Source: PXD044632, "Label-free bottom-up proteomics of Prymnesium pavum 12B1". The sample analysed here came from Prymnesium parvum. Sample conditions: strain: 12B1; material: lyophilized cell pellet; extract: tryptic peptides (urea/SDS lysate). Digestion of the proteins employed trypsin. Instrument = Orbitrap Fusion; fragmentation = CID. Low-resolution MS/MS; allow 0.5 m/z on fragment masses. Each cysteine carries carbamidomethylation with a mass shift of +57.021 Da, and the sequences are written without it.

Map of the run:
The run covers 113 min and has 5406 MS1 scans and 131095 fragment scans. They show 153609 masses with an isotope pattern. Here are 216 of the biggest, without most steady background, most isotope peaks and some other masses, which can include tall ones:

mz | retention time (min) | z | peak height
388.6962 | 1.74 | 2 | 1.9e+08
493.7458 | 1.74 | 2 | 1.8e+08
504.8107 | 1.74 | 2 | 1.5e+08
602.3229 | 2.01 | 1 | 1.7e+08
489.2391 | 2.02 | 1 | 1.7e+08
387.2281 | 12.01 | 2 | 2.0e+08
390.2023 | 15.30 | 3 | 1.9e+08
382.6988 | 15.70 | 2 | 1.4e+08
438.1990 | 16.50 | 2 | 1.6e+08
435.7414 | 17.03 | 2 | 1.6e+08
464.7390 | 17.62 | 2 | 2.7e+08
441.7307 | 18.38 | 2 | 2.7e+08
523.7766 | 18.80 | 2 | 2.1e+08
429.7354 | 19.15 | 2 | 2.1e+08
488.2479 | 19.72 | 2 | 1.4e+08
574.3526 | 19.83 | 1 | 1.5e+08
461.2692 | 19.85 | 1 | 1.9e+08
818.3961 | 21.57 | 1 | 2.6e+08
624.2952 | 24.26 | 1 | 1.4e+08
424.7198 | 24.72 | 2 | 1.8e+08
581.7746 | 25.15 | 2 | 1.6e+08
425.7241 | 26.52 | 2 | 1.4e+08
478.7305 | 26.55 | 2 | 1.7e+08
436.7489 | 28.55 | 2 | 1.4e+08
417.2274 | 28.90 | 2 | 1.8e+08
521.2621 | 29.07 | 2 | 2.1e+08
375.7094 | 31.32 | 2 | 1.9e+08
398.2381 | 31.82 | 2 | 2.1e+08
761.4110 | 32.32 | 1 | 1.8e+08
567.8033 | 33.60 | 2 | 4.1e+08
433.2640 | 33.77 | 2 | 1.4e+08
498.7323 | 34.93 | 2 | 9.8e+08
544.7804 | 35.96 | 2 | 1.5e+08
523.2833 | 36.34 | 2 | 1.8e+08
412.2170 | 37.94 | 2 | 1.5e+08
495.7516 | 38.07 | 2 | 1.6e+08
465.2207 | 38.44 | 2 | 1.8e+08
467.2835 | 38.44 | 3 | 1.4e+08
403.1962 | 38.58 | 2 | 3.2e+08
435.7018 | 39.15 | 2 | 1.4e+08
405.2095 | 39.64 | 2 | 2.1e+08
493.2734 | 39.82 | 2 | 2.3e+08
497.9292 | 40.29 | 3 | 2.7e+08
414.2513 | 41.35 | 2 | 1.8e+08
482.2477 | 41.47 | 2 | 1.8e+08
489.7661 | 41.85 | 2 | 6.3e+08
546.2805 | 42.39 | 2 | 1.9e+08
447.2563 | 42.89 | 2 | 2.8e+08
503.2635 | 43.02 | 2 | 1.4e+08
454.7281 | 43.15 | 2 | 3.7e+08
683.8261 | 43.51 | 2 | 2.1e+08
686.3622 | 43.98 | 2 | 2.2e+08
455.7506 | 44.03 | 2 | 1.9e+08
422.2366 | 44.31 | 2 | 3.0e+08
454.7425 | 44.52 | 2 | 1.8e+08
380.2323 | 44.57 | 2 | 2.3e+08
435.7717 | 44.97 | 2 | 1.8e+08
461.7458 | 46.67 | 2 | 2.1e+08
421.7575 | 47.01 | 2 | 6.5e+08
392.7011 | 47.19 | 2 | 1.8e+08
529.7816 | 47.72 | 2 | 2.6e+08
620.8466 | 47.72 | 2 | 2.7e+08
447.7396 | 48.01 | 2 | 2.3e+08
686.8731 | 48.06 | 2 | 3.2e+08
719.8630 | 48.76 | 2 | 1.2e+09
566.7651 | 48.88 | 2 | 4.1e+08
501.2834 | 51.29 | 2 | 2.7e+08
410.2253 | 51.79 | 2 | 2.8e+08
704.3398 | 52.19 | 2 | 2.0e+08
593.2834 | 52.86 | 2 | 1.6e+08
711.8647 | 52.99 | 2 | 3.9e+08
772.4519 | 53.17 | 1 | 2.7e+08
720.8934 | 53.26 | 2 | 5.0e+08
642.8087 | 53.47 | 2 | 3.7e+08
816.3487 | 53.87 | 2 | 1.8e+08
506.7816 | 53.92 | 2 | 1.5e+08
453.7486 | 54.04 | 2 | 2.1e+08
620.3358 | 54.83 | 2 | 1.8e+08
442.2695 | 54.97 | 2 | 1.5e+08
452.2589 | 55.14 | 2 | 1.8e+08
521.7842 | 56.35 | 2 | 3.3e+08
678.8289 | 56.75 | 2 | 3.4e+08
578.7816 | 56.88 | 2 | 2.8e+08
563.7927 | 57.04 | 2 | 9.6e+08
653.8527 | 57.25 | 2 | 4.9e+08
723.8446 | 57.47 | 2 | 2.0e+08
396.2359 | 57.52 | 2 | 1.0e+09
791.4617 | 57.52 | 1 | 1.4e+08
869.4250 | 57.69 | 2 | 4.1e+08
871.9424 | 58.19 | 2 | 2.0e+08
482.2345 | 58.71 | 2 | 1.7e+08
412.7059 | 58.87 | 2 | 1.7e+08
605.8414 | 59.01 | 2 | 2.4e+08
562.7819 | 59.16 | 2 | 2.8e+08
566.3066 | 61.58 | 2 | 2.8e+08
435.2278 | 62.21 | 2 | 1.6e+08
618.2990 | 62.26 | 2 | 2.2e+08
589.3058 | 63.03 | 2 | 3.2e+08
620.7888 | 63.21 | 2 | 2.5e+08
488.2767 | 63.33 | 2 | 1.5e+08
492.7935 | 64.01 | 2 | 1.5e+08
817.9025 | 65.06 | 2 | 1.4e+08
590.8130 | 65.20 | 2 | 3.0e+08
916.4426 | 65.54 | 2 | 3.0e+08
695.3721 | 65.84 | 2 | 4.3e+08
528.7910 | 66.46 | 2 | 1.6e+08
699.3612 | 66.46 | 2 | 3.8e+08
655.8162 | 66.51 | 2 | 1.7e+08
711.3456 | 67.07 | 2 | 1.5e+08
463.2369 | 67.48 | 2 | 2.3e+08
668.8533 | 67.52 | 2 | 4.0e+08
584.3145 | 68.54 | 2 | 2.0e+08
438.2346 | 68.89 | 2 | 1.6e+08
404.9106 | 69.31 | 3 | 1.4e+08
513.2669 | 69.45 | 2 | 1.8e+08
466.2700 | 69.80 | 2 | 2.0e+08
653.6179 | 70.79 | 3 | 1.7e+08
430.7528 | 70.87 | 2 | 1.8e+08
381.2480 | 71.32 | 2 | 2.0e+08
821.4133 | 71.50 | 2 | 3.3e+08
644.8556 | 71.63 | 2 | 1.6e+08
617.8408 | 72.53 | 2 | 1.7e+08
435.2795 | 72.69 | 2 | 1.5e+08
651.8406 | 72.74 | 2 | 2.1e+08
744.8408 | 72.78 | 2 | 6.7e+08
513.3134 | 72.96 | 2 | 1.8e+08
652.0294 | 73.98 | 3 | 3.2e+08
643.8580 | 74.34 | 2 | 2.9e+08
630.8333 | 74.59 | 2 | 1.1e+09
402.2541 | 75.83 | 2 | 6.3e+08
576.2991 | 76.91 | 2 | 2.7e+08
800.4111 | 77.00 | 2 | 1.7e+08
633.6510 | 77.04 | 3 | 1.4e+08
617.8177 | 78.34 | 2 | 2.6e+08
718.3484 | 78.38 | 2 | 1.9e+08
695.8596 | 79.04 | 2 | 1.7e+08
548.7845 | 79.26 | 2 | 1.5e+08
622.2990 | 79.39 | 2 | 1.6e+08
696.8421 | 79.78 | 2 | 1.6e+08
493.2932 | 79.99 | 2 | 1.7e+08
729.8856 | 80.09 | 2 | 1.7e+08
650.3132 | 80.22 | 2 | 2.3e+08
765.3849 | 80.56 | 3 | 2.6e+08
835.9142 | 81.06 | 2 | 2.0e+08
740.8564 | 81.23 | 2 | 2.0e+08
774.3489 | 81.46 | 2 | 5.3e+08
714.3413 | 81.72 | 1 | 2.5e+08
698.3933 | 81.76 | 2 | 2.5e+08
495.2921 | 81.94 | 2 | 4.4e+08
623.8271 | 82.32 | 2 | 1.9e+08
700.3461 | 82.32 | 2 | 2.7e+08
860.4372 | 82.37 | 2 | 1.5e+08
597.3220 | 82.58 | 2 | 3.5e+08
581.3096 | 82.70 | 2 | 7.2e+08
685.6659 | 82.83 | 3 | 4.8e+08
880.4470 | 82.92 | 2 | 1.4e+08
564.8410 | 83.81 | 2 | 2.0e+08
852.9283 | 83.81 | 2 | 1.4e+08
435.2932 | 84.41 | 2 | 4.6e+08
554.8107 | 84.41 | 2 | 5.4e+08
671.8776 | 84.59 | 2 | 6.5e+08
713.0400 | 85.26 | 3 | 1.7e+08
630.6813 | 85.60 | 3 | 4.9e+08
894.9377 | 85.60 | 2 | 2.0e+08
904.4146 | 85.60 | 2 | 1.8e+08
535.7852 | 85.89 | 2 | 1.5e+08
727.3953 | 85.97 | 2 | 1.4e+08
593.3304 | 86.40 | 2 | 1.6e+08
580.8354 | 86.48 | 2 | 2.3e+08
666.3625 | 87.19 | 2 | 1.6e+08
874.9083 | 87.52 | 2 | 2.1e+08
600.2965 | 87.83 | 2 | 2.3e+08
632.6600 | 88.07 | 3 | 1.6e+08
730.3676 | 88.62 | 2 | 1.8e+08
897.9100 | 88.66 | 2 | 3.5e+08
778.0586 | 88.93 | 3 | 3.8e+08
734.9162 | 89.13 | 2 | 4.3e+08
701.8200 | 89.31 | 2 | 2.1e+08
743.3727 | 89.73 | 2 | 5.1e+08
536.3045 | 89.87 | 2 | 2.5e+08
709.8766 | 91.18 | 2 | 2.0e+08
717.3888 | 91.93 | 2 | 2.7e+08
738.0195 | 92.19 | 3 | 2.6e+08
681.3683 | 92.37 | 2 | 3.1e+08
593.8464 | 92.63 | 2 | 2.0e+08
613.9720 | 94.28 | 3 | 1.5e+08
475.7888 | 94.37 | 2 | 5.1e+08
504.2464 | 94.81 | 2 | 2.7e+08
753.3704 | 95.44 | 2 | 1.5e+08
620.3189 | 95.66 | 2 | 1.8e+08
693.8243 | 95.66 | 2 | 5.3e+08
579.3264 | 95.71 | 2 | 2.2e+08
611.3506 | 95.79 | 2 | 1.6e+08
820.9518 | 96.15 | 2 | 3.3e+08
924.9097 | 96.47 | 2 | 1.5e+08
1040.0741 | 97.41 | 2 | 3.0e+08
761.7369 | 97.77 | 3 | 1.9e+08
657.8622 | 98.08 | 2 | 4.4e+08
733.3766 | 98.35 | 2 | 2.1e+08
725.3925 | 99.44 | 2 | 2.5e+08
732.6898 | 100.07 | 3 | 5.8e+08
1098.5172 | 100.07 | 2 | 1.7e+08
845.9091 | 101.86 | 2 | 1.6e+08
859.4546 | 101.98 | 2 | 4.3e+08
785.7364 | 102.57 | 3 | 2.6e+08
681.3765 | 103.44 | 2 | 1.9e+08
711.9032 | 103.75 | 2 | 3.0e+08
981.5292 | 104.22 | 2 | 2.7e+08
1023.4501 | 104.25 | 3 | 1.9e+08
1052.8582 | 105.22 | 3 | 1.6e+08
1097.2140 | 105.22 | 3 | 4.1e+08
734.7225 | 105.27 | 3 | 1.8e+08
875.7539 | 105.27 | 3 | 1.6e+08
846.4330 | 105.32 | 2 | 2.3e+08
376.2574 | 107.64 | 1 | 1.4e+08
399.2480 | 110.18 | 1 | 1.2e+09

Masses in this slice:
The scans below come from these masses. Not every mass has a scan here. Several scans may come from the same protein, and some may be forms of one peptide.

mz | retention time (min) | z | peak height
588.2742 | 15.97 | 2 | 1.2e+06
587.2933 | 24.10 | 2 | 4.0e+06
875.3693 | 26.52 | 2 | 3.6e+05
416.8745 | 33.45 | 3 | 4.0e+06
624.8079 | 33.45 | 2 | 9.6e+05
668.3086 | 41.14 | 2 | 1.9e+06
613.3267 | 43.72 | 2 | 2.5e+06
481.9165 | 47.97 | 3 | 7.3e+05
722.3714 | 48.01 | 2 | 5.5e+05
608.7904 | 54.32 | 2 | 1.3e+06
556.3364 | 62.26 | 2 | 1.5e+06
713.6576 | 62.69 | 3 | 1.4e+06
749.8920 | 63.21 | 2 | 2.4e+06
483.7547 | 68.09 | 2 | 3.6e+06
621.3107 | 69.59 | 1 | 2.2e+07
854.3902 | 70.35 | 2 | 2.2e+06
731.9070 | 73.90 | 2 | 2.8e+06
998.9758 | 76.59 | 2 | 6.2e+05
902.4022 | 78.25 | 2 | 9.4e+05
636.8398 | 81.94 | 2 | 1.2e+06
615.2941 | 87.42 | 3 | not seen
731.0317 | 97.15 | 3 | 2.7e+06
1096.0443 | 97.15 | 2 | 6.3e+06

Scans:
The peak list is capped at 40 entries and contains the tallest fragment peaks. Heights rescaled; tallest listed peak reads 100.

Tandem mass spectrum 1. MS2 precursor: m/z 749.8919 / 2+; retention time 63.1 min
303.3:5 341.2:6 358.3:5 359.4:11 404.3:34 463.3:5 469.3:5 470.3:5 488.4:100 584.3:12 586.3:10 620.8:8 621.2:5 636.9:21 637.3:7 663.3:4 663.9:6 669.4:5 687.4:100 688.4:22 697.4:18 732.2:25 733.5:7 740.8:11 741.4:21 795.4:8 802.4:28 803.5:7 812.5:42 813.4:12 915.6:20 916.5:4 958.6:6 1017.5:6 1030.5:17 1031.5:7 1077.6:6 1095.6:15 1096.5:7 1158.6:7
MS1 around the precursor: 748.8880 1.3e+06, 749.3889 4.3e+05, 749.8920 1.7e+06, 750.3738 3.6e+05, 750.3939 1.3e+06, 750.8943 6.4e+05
Candidate peptides:
#1 ILNQDLDPSVTQR (prob. 99%)
From: Uncharacterized protein (AB1Y20_000582, A0AB34K695)
Fragment ions: 303.3 is y2; 404.3 is y3; 687.4 is y6; 802.4 is y7; 915.6 is y8; 1030.5 is y9; 1158.6 is y10; 636.9 is y11(2+); 341.2 is b3; 469.3 is b4; 584.3 is b5; 697.4 is b6; 812.5 is b7; 1095.6 is b10; 795.4 is b7-NH3; 1077.6 is b10-H2O; 740.8 is parent-H2O(2+); 688.4 is y6 M+1; 803.5 is y7 M+1; 813.4 is b7 M+1; 916.5 is y8 M+1; 1031.5 is y9 M+1; 1096.5 is b10 M+1

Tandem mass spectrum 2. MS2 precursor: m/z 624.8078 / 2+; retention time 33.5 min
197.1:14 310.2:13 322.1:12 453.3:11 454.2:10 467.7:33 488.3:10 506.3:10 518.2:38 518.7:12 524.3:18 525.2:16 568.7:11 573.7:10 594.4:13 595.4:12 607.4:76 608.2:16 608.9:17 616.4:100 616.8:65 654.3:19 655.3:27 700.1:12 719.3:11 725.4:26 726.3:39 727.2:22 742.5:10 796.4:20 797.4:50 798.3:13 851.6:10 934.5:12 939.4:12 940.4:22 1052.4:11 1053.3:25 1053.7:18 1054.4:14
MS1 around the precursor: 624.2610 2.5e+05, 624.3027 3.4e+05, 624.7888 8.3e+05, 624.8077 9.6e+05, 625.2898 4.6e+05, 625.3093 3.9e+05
Candidate peptides:
#1 LTTHAAANYMR (prob. 99%)
From: Proteasome subunit beta (AB1Y20_004132, A0AB34J702)
Fragment ions: 654.3 is y5; 725.4 is y6; 796.4 is y7; 467.7 is y8(2+); 518.2 is y9(2+); 453.3 is b4; 524.3 is b5; 595.4 is b6; 197.1 is b2-H2O; 506.3 is b5-H2O

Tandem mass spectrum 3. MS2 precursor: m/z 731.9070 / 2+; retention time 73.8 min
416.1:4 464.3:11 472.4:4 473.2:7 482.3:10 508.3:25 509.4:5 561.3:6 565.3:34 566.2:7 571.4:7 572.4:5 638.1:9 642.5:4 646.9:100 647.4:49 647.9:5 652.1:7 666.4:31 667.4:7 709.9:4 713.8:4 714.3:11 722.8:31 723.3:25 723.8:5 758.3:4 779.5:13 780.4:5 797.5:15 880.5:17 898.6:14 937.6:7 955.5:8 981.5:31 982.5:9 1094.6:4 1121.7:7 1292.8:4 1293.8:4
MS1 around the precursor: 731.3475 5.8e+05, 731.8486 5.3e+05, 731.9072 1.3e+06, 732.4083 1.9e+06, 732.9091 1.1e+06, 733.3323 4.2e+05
Candidate peptides:
#1 VAPTITTLTGPTYK (prob. 99%)
From: Amidohydrolase-related domain-containing protein (AB1Y20_002979, A0AB34JD75)
Fragment ions: 508.3 is y4; 565.3 is y5; 666.4 is y6; 880.5 is y8; 981.5 is y9; 1094.6 is y10; 1292.8 is y12; 646.9 is y12(2+); 482.3 is b5; 797.5 is b8; 898.6 is b9; 955.5 is b10; 638.1 is y12-H2O(2+); 464.3 is b5-H2O; 937.6 is b10-H2O; 779.5 is y7 or b8-H2O; 722.8 is parent-H2O(2+); 509.4 is y4 M+1; 566.2 is y5 M+1; 667.4 is y6 M+1; 982.5 is y9 M+1; 1293.8 is y12 M+1

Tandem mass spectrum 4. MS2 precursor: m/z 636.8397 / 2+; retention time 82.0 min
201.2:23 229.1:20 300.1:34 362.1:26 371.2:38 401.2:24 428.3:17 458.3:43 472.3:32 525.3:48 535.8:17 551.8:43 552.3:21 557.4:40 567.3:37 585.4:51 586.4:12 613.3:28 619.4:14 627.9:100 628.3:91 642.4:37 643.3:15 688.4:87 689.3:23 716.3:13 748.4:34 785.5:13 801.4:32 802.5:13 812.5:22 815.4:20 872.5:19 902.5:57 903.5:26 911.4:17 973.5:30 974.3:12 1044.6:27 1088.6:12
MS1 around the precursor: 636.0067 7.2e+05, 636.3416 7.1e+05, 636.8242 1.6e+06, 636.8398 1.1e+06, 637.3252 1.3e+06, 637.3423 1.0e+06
Candidate peptides:
#1 SPTDSEVVGLLR (prob. 99%)
From: Uncharacterized protein (AB1Y20_010886, A0AB34IPR8)
Fragment ions: 458.3 is y4; 557.4 is y5; 785.5 is y7; 1088.6 is y10; 716.3 is b7; 815.4 is b8; 401.2 is y3 or b4; 872.5 is y8 or b9; 627.9 is parent-H2O(2+)

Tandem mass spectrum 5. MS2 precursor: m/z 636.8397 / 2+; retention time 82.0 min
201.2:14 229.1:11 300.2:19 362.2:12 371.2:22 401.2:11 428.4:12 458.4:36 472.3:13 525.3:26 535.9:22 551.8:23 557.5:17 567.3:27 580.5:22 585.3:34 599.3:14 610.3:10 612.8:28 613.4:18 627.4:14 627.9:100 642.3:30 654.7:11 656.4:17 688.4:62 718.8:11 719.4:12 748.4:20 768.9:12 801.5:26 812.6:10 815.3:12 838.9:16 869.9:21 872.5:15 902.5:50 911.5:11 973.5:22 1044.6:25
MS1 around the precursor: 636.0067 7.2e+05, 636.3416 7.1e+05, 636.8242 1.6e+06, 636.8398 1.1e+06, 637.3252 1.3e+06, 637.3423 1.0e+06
Same precursor as scan 4 and at about the same time. Shared peaks include scan 4's b8, y4 and y5.
Candidate peptides:
#1 SPTDSEVVGLLR (prob. 90%)
From: Uncharacterized protein (AB1Y20_010886, A0AB34IPR8)
Fragment ions: 458.4 is y4; 557.5 is y5; 656.4 is y6; 872.5 is y8; 401.2 is b4; 815.3 is b8; 599.3 is b6-H2O; 688.4 is a7; 627.9 is parent-H2O(2+)

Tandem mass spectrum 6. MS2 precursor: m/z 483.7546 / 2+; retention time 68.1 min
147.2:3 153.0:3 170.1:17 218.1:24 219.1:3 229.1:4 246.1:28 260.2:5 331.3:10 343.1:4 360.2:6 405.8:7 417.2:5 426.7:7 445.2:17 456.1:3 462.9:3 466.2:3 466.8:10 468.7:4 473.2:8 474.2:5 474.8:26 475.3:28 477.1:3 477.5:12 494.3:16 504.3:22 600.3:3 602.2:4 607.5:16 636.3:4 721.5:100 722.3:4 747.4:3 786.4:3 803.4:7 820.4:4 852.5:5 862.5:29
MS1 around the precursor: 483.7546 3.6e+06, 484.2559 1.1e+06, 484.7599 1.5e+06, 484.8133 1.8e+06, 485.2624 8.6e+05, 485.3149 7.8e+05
Candidate peptides:
#1 NMNLYALK (prob. 99%)
From: Proteasome subunit beta (AB1Y20_004132, A0AB34J702)
Fragment ions: 147.2 is y1; 260.2 is y2; 331.3 is y3; 494.3 is y4; 607.5 is y5; 721.5 is y6; 852.5 is y7; 426.7 is y7(2+); 246.1 is b2; 360.2 is b3; 473.2 is b4; 636.3 is b5; 820.4 is b7; 229.1 is b2-NH3; 343.1 is b3-NH3; 456.1 is b4-NH3; 803.4 is b7-NH3; 218.1 is a2; 445.2 is a4; 474.8 is parent-H2O(2+); 722.3 is y6 M+1

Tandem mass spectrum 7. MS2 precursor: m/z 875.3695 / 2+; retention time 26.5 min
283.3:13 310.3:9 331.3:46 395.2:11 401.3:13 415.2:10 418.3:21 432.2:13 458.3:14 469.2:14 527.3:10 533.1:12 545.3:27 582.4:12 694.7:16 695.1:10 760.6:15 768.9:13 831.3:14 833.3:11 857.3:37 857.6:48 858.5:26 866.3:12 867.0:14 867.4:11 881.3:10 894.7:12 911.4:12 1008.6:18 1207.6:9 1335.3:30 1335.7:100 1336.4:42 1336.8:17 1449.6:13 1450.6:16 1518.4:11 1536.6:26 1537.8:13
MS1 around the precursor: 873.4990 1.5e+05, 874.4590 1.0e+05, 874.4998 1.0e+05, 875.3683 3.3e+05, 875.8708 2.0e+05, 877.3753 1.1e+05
Candidate peptides:
#1 NVSNPDDDASSDTTPSK (prob. 99%)
From: CNNM transmembrane domain-containing protein (AB1Y20_002068, A0AB34J830)
Fragment ions: 331.3 is y3; 432.2 is y4; 533.1 is y5; 1008.6 is y10; 1335.7 is y13; 1449.6 is y14; 1536.6 is y15; 768.9 is y15(2+); 415.2 is b4; 857.6 is b8; 283.3 is b3-H2O; 911.4 is b9-NH3; 866.3 is parent-H2O(2+); 858.5 is b8 M+1; 1537.8 is y15 M+1

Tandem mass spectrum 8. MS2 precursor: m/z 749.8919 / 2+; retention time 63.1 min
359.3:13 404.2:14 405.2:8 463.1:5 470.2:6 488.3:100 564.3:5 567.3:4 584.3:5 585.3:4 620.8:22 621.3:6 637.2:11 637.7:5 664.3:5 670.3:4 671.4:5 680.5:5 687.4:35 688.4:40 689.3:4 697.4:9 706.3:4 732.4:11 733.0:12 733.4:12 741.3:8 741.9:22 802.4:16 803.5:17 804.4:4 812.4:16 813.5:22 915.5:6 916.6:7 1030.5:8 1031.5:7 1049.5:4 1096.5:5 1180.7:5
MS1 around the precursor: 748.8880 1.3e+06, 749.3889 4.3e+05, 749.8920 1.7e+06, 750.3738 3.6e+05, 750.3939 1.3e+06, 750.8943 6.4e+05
The same precursor as scan 1 and at about the same time. Recurring here: that scan's b6, b7, y3, y6, y7, y8, y9 and y11(2+).
Candidate peptides:
#1 ILNQDLDPSVTQR (prob. 99%)
From: Uncharacterized protein (AB1Y20_000582, A0AB34K695)
Fragment ions: 404.2 is y3; 687.4 is y6; 802.4 is y7; 915.5 is y8; 1030.5 is y9; 637.2 is y11(2+); 584.3 is b5; 697.4 is b6; 812.4 is b7; 670.3 is y6-NH3; 567.3 is b5-NH3; 680.5 is b6-NH3; 741.9 is parent-NH3(2+)

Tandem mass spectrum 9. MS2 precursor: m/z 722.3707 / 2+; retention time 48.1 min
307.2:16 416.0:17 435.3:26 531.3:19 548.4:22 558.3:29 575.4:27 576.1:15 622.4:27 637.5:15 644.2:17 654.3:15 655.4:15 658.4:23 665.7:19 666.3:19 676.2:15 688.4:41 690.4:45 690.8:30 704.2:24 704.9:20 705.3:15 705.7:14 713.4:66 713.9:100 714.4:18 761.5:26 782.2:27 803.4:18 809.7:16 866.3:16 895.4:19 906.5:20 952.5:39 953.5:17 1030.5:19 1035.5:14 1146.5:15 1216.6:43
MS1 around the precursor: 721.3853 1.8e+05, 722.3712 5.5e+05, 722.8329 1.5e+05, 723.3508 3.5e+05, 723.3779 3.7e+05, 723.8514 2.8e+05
Candidate peptides:
#1 VKADNLDIAEAER (prob. 90%)
From: Intraflagellar transport protein 74 homolog (AB1Y20_008340, A0AB34IUB6)
Fragment ions: 575.4 is y5; 688.4 is y6; 803.4 is y7; 1030.5 is y9; 1216.6 is y11; 435.3 is b8(2+); 558.3 is y5-NH3; 713.9 is parent-H2O(2+)

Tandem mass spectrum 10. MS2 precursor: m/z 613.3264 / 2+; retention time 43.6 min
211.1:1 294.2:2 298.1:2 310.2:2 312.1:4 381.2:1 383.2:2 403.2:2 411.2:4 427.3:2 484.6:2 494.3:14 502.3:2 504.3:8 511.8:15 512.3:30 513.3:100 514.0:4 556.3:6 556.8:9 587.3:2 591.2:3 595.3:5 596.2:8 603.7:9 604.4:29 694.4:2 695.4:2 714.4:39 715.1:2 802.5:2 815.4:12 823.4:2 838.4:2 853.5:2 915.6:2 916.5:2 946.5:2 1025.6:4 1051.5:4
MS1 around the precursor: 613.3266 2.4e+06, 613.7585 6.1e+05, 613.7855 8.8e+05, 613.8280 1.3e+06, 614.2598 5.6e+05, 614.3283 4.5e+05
Candidate peptides:
#1 ISPLTPDAQQR (prob. 99%)
From: Amidohydrolase-related domain-containing protein (AB1Y20_002979, A0AB34JD75)
Fragment ions: 502.3 is y4; 714.4 is y6; 815.4 is y7; 1025.6 is y9; 513.3 is y9(2+); 556.8 is y10(2+); 411.2 is b4; 512.3 is b5; 1051.5 is b10; 504.3 is y9-H2O(2+); 494.3 is b5-H2O; 591.2 is b6-H2O; 604.4 is parent-H2O(2+)

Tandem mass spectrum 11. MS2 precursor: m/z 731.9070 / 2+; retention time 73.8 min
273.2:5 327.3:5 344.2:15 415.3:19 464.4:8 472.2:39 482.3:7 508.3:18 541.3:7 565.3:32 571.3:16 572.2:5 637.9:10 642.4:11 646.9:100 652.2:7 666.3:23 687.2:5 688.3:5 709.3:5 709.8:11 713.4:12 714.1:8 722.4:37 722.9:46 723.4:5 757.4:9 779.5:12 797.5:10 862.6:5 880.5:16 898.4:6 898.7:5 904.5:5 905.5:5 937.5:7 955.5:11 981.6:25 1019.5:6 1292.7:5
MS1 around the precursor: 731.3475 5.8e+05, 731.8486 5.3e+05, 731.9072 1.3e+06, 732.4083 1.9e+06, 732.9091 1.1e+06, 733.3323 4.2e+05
Same precursor as scan 3 and at about the same time. Recurring here: scan 3's b10, y4, y5, y6, y8, y9, y12 and y12(2+).
Candidate peptides:
#1 VAPTITTLTGPTYK (prob. 99%)
From: Amidohydrolase-related domain-containing protein (AB1Y20_002979, A0AB34JD75)
Fragment ions: 508.3 is y4; 565.3 is y5; 666.3 is y6; 880.5 is y8; 981.6 is y9; 1292.7 is y12; 646.9 is y12(2+); 482.3 is b5; 797.5 is b8; 898.7 is b9; 955.5 is b10; 862.6 is y8-H2O; 637.9 is y12-H2O(2+); 464.4 is b5-H2O; 937.5 is b10-H2O; 779.5 is y7 or b8-H2O; 722.9 is parent-H2O(2+)

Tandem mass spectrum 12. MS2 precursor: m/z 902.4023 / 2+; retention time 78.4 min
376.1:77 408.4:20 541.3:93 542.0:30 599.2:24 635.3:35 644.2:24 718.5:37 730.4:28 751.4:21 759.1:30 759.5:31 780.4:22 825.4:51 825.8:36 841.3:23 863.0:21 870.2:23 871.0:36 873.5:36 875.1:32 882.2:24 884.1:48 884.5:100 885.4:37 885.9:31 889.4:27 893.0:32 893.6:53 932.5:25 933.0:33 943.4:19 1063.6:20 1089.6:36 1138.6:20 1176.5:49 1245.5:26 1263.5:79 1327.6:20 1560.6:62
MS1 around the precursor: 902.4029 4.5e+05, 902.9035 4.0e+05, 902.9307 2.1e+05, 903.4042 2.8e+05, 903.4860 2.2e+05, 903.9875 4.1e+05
Candidate peptides:
#1 DEYGYSTYGNLPAEPK (prob. 90%)
From: Ciliary microtubule inner protein 2A-C-like domain-containing protein (AB1Y20_014570, A0AB34IDA3)
Fragment ions: 541.3 is y5; 825.4 is y8; 1089.6 is y10; 1176.5 is y11; 780.4 is y14(2+); 1263.5 is b11; 1560.6 is b14; 751.4 is y7-NH3; 1245.5 is b11-H2O; 893.6 is parent-H2O(2+)

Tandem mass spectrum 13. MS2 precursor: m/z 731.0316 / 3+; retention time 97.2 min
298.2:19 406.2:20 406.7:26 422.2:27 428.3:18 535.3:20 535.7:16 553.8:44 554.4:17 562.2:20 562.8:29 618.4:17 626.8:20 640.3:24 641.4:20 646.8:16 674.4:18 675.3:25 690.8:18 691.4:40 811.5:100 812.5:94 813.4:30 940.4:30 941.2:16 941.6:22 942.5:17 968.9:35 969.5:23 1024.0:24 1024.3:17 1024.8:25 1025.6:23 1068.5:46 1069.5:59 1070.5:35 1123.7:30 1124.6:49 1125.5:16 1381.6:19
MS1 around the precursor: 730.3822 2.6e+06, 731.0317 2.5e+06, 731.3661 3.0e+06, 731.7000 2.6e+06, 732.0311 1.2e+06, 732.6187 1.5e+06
Candidate peptides:
#1 LLALGGDPADTVQEPEYFQK (prob. 90%)
From: Proteasome subunit beta (AB1Y20_004132, A0AB34J702)
Fragment ions: 422.2 is y3; 811.5 is y6; 406.7 is y6(2+); 940.4 is y7; 1068.5 is y8; 298.2 is b3; 640.3 is b7; 1123.7 is b12; 562.8 is b12(2+); 690.8 is b14(2+)

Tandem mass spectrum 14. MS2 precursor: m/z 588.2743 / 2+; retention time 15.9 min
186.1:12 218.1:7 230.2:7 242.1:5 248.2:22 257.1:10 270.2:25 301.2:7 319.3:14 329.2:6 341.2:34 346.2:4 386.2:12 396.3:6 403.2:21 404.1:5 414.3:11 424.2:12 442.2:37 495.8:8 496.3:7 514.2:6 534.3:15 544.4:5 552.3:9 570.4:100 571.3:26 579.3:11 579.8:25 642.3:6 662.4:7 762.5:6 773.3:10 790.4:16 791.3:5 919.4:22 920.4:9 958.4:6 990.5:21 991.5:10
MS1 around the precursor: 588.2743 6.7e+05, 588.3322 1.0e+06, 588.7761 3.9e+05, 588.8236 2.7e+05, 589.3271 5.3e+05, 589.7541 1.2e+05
Candidate peptides:
#1 NAAEQQMGQAK (prob. 99%)
From: Intraflagellar transport protein 74 homolog (AB1Y20_008340, A0AB34IUB6)
Fragment ions: 218.1 is y2; 346.2 is y3; 403.2 is y4; 534.3 is y5; 662.4 is y6; 790.4 is y7; 919.4 is y8; 990.5 is y9; 495.8 is y9(2+); 186.1 is b2; 257.1 is b3; 386.2 is b4; 514.2 is b5; 642.3 is b6; 773.3 is b7; 958.4 is b9; 329.2 is y3-NH3; 496.3 is b5-H2O; 579.3 is parent-H2O(2+); 404.1 is y4 M+1; 791.3 is y7 M+1; 920.4 is y8 M+1; 991.5 is y9 M+1

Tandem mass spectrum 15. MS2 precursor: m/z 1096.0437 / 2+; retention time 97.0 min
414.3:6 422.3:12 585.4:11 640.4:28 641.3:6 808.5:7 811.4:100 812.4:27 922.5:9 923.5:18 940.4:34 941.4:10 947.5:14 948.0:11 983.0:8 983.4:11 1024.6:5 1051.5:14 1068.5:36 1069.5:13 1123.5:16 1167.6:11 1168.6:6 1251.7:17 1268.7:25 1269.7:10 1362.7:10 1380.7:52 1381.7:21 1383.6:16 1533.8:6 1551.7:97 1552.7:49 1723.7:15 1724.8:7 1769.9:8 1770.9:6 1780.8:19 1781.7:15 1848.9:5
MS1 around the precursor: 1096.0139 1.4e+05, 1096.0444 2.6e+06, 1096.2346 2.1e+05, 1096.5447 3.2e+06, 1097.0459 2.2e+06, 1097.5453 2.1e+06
Same neutral mass as scan 13, in a different charge state and at about the same time. Recurring here: that scan's b7, b12, y3, y6, y7 and y8.
Candidate peptides:
#1 LLALGGDPADTVQEPEYFQK (prob. 99%)
From: Proteasome subunit beta (AB1Y20_004132, A0AB34J702)
Fragment ions: 422.3 is y3; 585.4 is y4; 811.4 is y6; 940.4 is y7; 1068.5 is y8; 1167.6 is y9; 1268.7 is y10; 1383.6 is y11; 1551.7 is y13; 1723.7 is y15; 1780.8 is y16; 947.5 is y17(2+); 983.4 is y18(2+); 640.4 is b7; 808.5 is b9; 923.5 is b10; 1024.6 is b11; 1123.5 is b12; 1251.7 is b13; 1380.7 is b14; 1769.9 is b17; 922.5 is y7-H2O; 1051.5 is y8-NH3; 1533.8 is y13-H2O; 1362.7 is b14-H2O; 641.3 is b7 M+1; 812.4 is y6 M+1; 941.4 is y7 M+1; 1069.5 is y8 M+1; 1168.6 is y9 M+1; 1269.7 is y10 M+1; 1381.7 is b14 M+1; 1552.7 is y13 M+1; 1724.8 is y15 M+1; 1770.9 is b17 M+1; 1781.7 is y16 M+1

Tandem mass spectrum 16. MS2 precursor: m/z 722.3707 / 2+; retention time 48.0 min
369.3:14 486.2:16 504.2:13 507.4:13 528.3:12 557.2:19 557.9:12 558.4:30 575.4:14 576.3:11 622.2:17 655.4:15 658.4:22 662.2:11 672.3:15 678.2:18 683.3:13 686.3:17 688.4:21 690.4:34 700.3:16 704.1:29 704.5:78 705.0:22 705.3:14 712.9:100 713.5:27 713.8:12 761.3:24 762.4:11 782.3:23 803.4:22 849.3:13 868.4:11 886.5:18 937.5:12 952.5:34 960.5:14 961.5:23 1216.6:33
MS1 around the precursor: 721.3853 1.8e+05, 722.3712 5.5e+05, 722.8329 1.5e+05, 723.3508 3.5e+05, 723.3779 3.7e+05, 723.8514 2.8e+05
Same precursor as scan 9 and at about the same time. Recurring here: that scan's y5, y6, y7 and y11.
Candidate peptides:
#1 VKADNLDIAEAER (prob. 99%)
From: Intraflagellar transport protein 74 homolog (AB1Y20_008340, A0AB34IUB6)
Fragment ions: 504.2 is y4; 575.4 is y5; 688.4 is y6; 803.4 is y7; 1216.6 is y11; 528.3 is b5; 486.2 is y4-H2O; 557.2 is y5-H2O; 558.4 is y5-NH3; 712.9 is parent-H2O(2+)

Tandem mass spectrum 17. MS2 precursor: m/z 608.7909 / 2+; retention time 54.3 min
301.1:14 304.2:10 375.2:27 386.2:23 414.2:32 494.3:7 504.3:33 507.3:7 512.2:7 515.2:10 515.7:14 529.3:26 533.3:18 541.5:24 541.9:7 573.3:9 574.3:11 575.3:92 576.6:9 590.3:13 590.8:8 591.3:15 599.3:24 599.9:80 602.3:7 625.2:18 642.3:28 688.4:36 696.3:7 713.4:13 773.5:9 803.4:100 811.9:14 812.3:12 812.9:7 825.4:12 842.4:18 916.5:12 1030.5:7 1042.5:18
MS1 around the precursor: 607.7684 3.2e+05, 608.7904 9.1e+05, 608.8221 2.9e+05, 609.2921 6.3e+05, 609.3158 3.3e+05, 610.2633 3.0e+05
Against scan 9, this peptide measures about 227.16 Da lighter. The peaks in common include that scan's y5, y6, y7 and y9.
Candidate peptides:
#1 ADNLDIAEAER (prob. 99%)
From: Intraflagellar transport protein 74 homolog (AB1Y20_008340, A0AB34IUB6)
Fragment ions: 304.2 is y2; 375.2 is y3; 504.3 is y4; 575.3 is y5; 688.4 is y6; 803.4 is y7; 916.5 is y8; 1030.5 is y9; 515.7 is y9(2+); 573.3 is y10(2+); 301.1 is b3; 414.2 is b4; 529.3 is b5; 642.3 is b6; 713.4 is b7; 842.4 is b8; 1042.5 is b10; 512.2 is b5-NH3; 625.2 is b6-NH3; 696.3 is b7-NH3; 825.4 is b8-NH3; 386.2 is a4; 599.9 is parent-H2O(2+)

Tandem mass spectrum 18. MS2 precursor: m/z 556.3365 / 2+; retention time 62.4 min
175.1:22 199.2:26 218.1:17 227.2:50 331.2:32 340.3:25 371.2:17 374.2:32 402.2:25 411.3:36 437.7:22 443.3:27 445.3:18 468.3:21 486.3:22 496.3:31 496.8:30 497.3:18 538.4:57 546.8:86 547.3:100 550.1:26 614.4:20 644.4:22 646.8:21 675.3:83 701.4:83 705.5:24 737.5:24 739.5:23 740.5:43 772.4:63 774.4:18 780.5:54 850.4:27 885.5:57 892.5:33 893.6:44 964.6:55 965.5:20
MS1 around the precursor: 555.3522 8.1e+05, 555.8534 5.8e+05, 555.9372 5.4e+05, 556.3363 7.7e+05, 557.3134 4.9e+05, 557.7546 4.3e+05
Candidate peptides:
#1 ILIAGGTPIEK (prob. 99%)
From: CNNM transmembrane domain-containing protein (AB1Y20_002068, A0AB34J830)
Fragment ions: 486.3 is y4; 644.4 is y6; 701.4 is y7; 772.4 is y8; 885.5 is y9; 443.3 is y9(2+); 227.2 is b2; 340.3 is b3; 411.3 is b4; 468.3 is b5; 371.2 is y3-H2O; 705.5 is b8-H2O; 199.2 is a2; 547.3 is parent-H2O(2+)

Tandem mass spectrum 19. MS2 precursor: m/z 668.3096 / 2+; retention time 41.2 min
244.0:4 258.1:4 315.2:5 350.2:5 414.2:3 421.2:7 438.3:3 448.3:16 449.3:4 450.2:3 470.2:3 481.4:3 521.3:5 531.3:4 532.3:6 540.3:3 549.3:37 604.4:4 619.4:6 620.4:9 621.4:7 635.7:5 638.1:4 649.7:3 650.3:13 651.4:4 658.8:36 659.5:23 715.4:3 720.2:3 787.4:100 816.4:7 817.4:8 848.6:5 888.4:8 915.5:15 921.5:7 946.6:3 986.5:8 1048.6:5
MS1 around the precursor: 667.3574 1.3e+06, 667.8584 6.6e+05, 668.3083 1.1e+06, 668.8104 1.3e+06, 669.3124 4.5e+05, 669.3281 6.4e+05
Candidate peptides:
#1 YGEAQPEISEGR (prob. 90%)
From: Uncharacterized protein (AB1Y20_000582, A0AB34K695)
Fragment ions: 448.3 is y4; 787.4 is y7; 915.5 is y8; 986.5 is y9; 350.2 is b3; 421.2 is b4; 549.3 is b5; 888.4 is b8; 531.3 is b5-H2O; 532.3 is b5-NH3; 521.3 is a5; 658.8 is parent-H2O(2+); 449.3 is y4 M+1

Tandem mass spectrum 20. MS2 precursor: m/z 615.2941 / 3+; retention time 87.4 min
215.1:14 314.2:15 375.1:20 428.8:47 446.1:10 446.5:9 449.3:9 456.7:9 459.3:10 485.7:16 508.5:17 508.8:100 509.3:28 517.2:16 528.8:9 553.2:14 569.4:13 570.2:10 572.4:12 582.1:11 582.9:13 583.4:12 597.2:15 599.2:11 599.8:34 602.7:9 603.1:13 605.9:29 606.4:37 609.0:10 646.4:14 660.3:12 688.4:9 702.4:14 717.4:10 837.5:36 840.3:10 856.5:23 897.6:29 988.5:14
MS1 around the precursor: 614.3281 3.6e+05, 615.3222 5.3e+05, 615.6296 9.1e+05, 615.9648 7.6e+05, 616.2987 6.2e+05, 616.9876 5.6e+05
Candidate peptides:
#1 AEASAAAAAAAAEAAEAAEAR (prob. 90%)
From: WW domain-containing protein (AB1Y20_023664, A0AB34JHR2)
Fragment ions: 375.1 is y3; 517.2 is y5; 646.4 is y6; 717.4 is y7; 459.3 is y9(2+); 988.5 is y10; 572.4 is b7; 856.5 is b11; 428.8 is b11(2+); 528.8 is b13(2+); 599.8 is b15(2+)

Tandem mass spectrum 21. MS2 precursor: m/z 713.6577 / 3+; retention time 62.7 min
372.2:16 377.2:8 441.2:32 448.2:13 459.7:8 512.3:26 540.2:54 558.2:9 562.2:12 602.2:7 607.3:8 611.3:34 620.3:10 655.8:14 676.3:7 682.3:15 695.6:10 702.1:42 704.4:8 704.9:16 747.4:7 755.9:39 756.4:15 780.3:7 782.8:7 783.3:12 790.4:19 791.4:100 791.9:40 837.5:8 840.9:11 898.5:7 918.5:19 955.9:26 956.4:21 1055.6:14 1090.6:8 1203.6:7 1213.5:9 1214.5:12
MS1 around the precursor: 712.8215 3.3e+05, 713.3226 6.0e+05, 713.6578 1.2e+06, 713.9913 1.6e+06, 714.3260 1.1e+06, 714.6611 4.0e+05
Candidate peptides:
#1 EVDDVAAEAHALQNNNASDR (prob. 99%)
From: Intraflagellar transport protein 74 homolog (AB1Y20_008340, A0AB34IUB6)
Fragment ions: 377.2 is y3; 448.2 is y4; 562.2 is y5; 676.3 is y6; 790.4 is y7; 918.5 is y8; 459.7 is y8(2+); 620.3 is y11(2+); 655.8 is y12(2+); 755.9 is y14(2+); 791.4 is y15(2+); 840.9 is y16(2+); 898.5 is y17(2+); 955.9 is y18(2+); 558.2 is b5; 441.2 is b4-H2O; 540.2 is b5-H2O; 682.3 is b7-H2O; 1090.6 is b11-H2O; 1203.6 is b12-H2O; 602.2 is b12-H2O(2+); 780.3 is b15-H2O(2+); 837.5 is b16-H2O(2+); 611.3 is b12(2+) or b6-H2O

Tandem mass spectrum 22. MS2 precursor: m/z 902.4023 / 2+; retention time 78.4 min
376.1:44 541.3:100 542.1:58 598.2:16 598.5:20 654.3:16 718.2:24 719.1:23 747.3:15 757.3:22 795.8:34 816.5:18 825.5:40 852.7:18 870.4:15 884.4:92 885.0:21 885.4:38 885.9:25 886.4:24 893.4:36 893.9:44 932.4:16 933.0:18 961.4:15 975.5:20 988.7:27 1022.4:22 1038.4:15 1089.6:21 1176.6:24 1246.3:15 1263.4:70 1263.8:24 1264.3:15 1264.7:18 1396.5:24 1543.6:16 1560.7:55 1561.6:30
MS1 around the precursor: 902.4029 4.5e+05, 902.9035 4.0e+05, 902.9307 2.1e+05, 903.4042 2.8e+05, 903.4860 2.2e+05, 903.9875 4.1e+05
The same precursor as scan 12 and at about the same time. Shared peaks include scan 12's b11, b14, y5, y8, y10 and y11.
Candidate peptides:
#1 DEYGYSTYGNLPAEPK (prob. 99%)
From: Ciliary microtubule inner protein 2A-C-like domain-containing protein (AB1Y20_014570, A0AB34IDA3)
Fragment ions: 541.3 is y5; 654.3 is y6; 825.5 is y8; 988.7 is y9; 1089.6 is y10; 1176.6 is y11; 1396.5 is y13; 816.5 is b7; 1263.4 is b11; 1560.7 is b14; 961.4 is b8-H2O; 1543.6 is b14-NH3; 893.9 is parent-H2O(2+); 1561.6 is b14 M+1

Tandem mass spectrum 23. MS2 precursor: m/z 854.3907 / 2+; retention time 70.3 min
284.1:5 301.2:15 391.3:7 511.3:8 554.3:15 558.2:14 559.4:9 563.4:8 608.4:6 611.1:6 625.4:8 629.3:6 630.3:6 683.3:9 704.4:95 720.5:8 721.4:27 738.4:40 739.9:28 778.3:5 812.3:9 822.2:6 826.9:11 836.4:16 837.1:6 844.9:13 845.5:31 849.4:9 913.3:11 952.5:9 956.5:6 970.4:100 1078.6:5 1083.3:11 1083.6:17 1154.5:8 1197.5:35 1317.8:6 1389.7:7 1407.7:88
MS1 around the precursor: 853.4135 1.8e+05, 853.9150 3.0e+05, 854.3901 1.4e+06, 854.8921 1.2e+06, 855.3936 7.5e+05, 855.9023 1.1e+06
Candidate peptides:
#1 NDAPINLGTEEYESR (prob. 99%)
From: Nodulin-like domain-containing protein (AB1Y20_003919, A0AB34J614)
Fragment ions: 391.3 is y3; 554.3 is y4; 683.3 is y5; 812.3 is y6; 913.3 is y7; 970.4 is y8; 1083.6 is y9; 1197.5 is y10; 1407.7 is y12; 704.4 is y12(2+); 739.9 is y13(2+); 301.2 is b3; 511.3 is b5; 625.4 is b6; 738.4 is b7; 1154.5 is b11; 1317.8 is b12; 1389.7 is y12-H2O; 284.1 is b3-NH3; 608.4 is b6-NH3; 720.5 is b7-H2O; 721.4 is b7-NH3; 778.3 is b8-NH3; 845.5 is parent-H2O(2+)

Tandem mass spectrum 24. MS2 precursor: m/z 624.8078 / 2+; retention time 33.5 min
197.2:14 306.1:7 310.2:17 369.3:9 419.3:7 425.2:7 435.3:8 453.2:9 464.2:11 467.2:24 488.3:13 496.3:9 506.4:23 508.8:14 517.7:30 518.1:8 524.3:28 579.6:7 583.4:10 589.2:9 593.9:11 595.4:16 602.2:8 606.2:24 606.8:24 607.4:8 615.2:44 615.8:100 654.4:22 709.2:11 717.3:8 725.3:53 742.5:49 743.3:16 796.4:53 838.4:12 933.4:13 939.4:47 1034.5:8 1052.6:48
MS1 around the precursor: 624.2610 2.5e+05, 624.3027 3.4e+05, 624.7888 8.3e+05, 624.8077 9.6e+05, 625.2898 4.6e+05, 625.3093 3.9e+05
The same precursor as scan 2 and at about the same time. The peaks in common include that scan's b4, b5, b6, y5, y6, y7 and y8(2+).
Candidate peptides:
#1 LTTHAAANYMR (prob. 99%)
From: Proteasome subunit beta (AB1Y20_004132, A0AB34J702)
Fragment ions: 306.1 is y2; 583.4 is y4; 654.4 is y5; 725.3 is y6; 796.4 is y7; 933.4 is y8; 467.2 is y8(2+); 1034.5 is y9; 517.7 is y9(2+); 453.2 is b4; 524.3 is b5; 595.4 is b6; 508.8 is y9-H2O(2+); 197.2 is b2-H2O; 435.3 is b4-H2O; 506.4 is b5-H2O; 425.2 is a4; 496.3 is a5; 615.8 is parent-H2O(2+)

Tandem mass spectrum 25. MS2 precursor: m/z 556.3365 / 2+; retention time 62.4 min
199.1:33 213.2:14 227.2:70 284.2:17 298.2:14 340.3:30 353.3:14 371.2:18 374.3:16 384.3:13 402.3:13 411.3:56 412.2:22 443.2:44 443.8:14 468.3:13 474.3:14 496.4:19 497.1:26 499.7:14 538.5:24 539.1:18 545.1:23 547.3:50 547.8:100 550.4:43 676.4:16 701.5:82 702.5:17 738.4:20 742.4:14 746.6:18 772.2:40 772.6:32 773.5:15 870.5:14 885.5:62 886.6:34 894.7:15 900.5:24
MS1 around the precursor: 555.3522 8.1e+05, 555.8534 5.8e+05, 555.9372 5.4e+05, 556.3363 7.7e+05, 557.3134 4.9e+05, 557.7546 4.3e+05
Same precursor as scan 18 and at about the same time. The peaks in common include scan 18's b2, b3, b4, b5, y7, y8, y9 and y9(2+).
Candidate peptides:
#1 ILIAGGTPIEK (prob. 98%)
From: CNNM transmembrane domain-containing protein (AB1Y20_002068, A0AB34J830)
Fragment ions: 701.5 is y7; 772.2 is y8; 885.5 is y9; 443.2 is y9(2+); 499.7 is y10(2+); 227.2 is b2; 340.3 is b3; 411.3 is b4; 468.3 is b5; 371.2 is y3-H2O; 199.1 is a2; 547.8 is parent-H2O(2+); 412.2 is b4 M+1; 702.5 is y7 M+1; 886.6 is y9 M+1

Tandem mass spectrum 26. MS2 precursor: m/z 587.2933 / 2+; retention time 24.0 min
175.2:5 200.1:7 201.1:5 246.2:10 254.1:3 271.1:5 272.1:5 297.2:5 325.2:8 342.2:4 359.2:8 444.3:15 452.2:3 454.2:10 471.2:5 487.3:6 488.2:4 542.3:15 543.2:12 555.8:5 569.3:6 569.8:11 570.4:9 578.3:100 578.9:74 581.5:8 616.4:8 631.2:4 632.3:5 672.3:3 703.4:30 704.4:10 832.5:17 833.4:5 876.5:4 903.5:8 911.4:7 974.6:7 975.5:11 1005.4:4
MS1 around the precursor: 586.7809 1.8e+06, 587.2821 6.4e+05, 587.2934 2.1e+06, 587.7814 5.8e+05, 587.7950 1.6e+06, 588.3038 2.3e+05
Candidate peptides:
#1 QAAAESEQLAR (prob. 99%)
From: Nodulin-like domain-containing protein (AB1Y20_003919, A0AB34J614)
Fragment ions: 175.2 is y1; 246.2 is y2; 359.2 is y3; 487.3 is y4; 616.4 is y5; 703.4 is y6; 832.5 is y7; 903.5 is y8; 452.2 is y8(2+); 974.6 is y9; 200.1 is b2; 271.1 is b3; 471.2 is b5; 254.1 is b3-NH3; 325.2 is b4-NH3; 454.2 is b5-NH3; 911.4 is b9-NH3; 578.3 is parent-H2O(2+); 704.4 is y6 M+1; 833.4 is y7 M+1

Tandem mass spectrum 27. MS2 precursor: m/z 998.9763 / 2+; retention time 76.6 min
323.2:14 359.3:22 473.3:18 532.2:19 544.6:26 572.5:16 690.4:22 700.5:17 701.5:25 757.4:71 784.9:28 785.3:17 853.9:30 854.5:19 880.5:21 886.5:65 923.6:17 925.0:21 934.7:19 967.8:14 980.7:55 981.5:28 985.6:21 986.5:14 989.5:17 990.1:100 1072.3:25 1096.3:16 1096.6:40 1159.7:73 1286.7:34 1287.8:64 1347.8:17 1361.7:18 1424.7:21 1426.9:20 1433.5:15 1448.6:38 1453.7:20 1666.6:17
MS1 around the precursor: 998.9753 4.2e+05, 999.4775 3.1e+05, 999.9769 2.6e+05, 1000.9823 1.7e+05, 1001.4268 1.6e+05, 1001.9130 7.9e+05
Candidate peptides:
#1 QAADYSTTSSVEGGVANAIR (prob. 99%)
From: Uncharacterized protein (AB1Y20_000582, A0AB34K695)
Fragment ions: 359.3 is y3; 473.3 is y4; 700.5 is y7; 757.4 is y8; 886.5 is y9; 985.6 is y10; 1159.7 is y12; 1361.7 is y14; 1448.6 is y15; 1453.7 is b15; 532.2 is b5-NH3; 990.1 is parent-H2O(2+); 986.5 is y10 M+1

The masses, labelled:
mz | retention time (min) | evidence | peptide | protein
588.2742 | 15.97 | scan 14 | NAAEQQMGQAK | Intraflagellar transport protein 74 homolog (A0AB34IUB6)
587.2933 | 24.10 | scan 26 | QAAAESEQLAR | Nodulin-like domain-containing protein (A0AB34J614)
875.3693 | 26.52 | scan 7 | NVSNPDDDASSDTTPSK | CNNM transmembrane domain-containing protein (A0AB34J830)
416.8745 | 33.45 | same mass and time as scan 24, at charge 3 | LTTHAAANYMR | Proteasome subunit beta (A0AB34J702)
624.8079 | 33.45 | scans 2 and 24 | LTTHAAANYMR | Proteasome subunit beta (A0AB34J702)
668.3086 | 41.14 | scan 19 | YGEAQPEISEGR | Uncharacterized protein (A0AB34K695)
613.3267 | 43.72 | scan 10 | ISPLTPDAQQR | Amidohydrolase-related domain-containing protein (A0AB34JD75)
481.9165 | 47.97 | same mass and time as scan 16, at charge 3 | VKADNLDIAEAER | Intraflagellar transport protein 74 homolog (A0AB34IUB6)
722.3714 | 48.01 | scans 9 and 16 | VKADNLDIAEAER | Intraflagellar transport protein 74 homolog (A0AB34IUB6)
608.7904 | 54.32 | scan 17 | ADNLDIAEAER | Intraflagellar transport protein 74 homolog (A0AB34IUB6)
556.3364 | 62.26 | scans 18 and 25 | ILIAGGTPIEK | CNNM transmembrane domain-containing protein (A0AB34J830)
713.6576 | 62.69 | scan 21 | EVDDVAAEAHALQNNNASDR | Intraflagellar transport protein 74 homolog (A0AB34IUB6)
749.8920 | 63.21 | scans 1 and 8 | ILNQDLDPSVTQR | Uncharacterized protein (A0AB34K695)
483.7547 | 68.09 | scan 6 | NMNLYALK | Proteasome subunit beta (A0AB34J702)
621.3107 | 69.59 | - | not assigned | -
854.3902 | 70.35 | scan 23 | NDAPINLGTEEYESR | Nodulin-like domain-containing protein (A0AB34J614)
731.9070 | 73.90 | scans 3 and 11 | VAPTITTLTGPTYK | Amidohydrolase-related domain-containing protein (A0AB34JD75)
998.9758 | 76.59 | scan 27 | QAADYSTTSSVEGGVANAIR | Uncharacterized protein (A0AB34K695)
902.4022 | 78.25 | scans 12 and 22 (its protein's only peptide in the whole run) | DEYGYSTYGNLPAEPK | Ciliary microtubule inner protein 2A-C-like domain-containing protein (A0AB34IDA3) (rests on one peptide)
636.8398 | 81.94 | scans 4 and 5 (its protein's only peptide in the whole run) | SPTDSEVVGLLR | Uncharacterized protein (A0AB34IPR8) (rests on one peptide)
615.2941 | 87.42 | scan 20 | AEASAAAAAAAAEAAEAAEAR | WW domain-containing protein (A0AB34JHR2)
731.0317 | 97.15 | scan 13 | LLALGGDPADTVQEPEYFQK | Proteasome subunit beta (A0AB34J702)
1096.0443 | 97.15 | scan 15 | LLALGGDPADTVQEPEYFQK | Proteasome subunit beta (A0AB34J702)

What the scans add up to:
- Scans 1, 8, 19 and 27: 3 peptides of Uncharacterized protein (AB1Y20_000582, A0AB34K695). These scans cover residues 122-134, 170-181 and 295-314 of its 623 residues.
- Scans 2, 6, 13, 15 and 24: 3 peptides of Proteasome subunit beta (AB1Y20_004132, A0AB34J702). These scans cover residues 46-73 and 78-88 of its 199 residues.
- Scans 3, 10 and 11: 2 peptides of Amidohydrolase-related domain-containing protein (AB1Y20_002979, A0AB34JD75). These scans cover residues 30-40 and 430-443 of its 652 residues.
- Scans 7, 18 and 25: 2 peptides of CNNM transmembrane domain-containing protein (AB1Y20_002068, A0AB34J830). These scans cover residues 65-75 and 304-320 of its 658 residues.
- Scans 9, 14, 16, 17 and 21: 4 peptides of Intraflagellar transport protein 74 homolog (AB1Y20_008340, A0AB34IUB6). These scans cover residues 167-186, 316-328 and 510-520 of its 609 residues.
- Scans 23 and 26: 2 peptides of Nodulin-like domain-containing protein (AB1Y20_003919, A0AB34J614). These scans cover residues 27-41 and 54-64 of its 542 residues.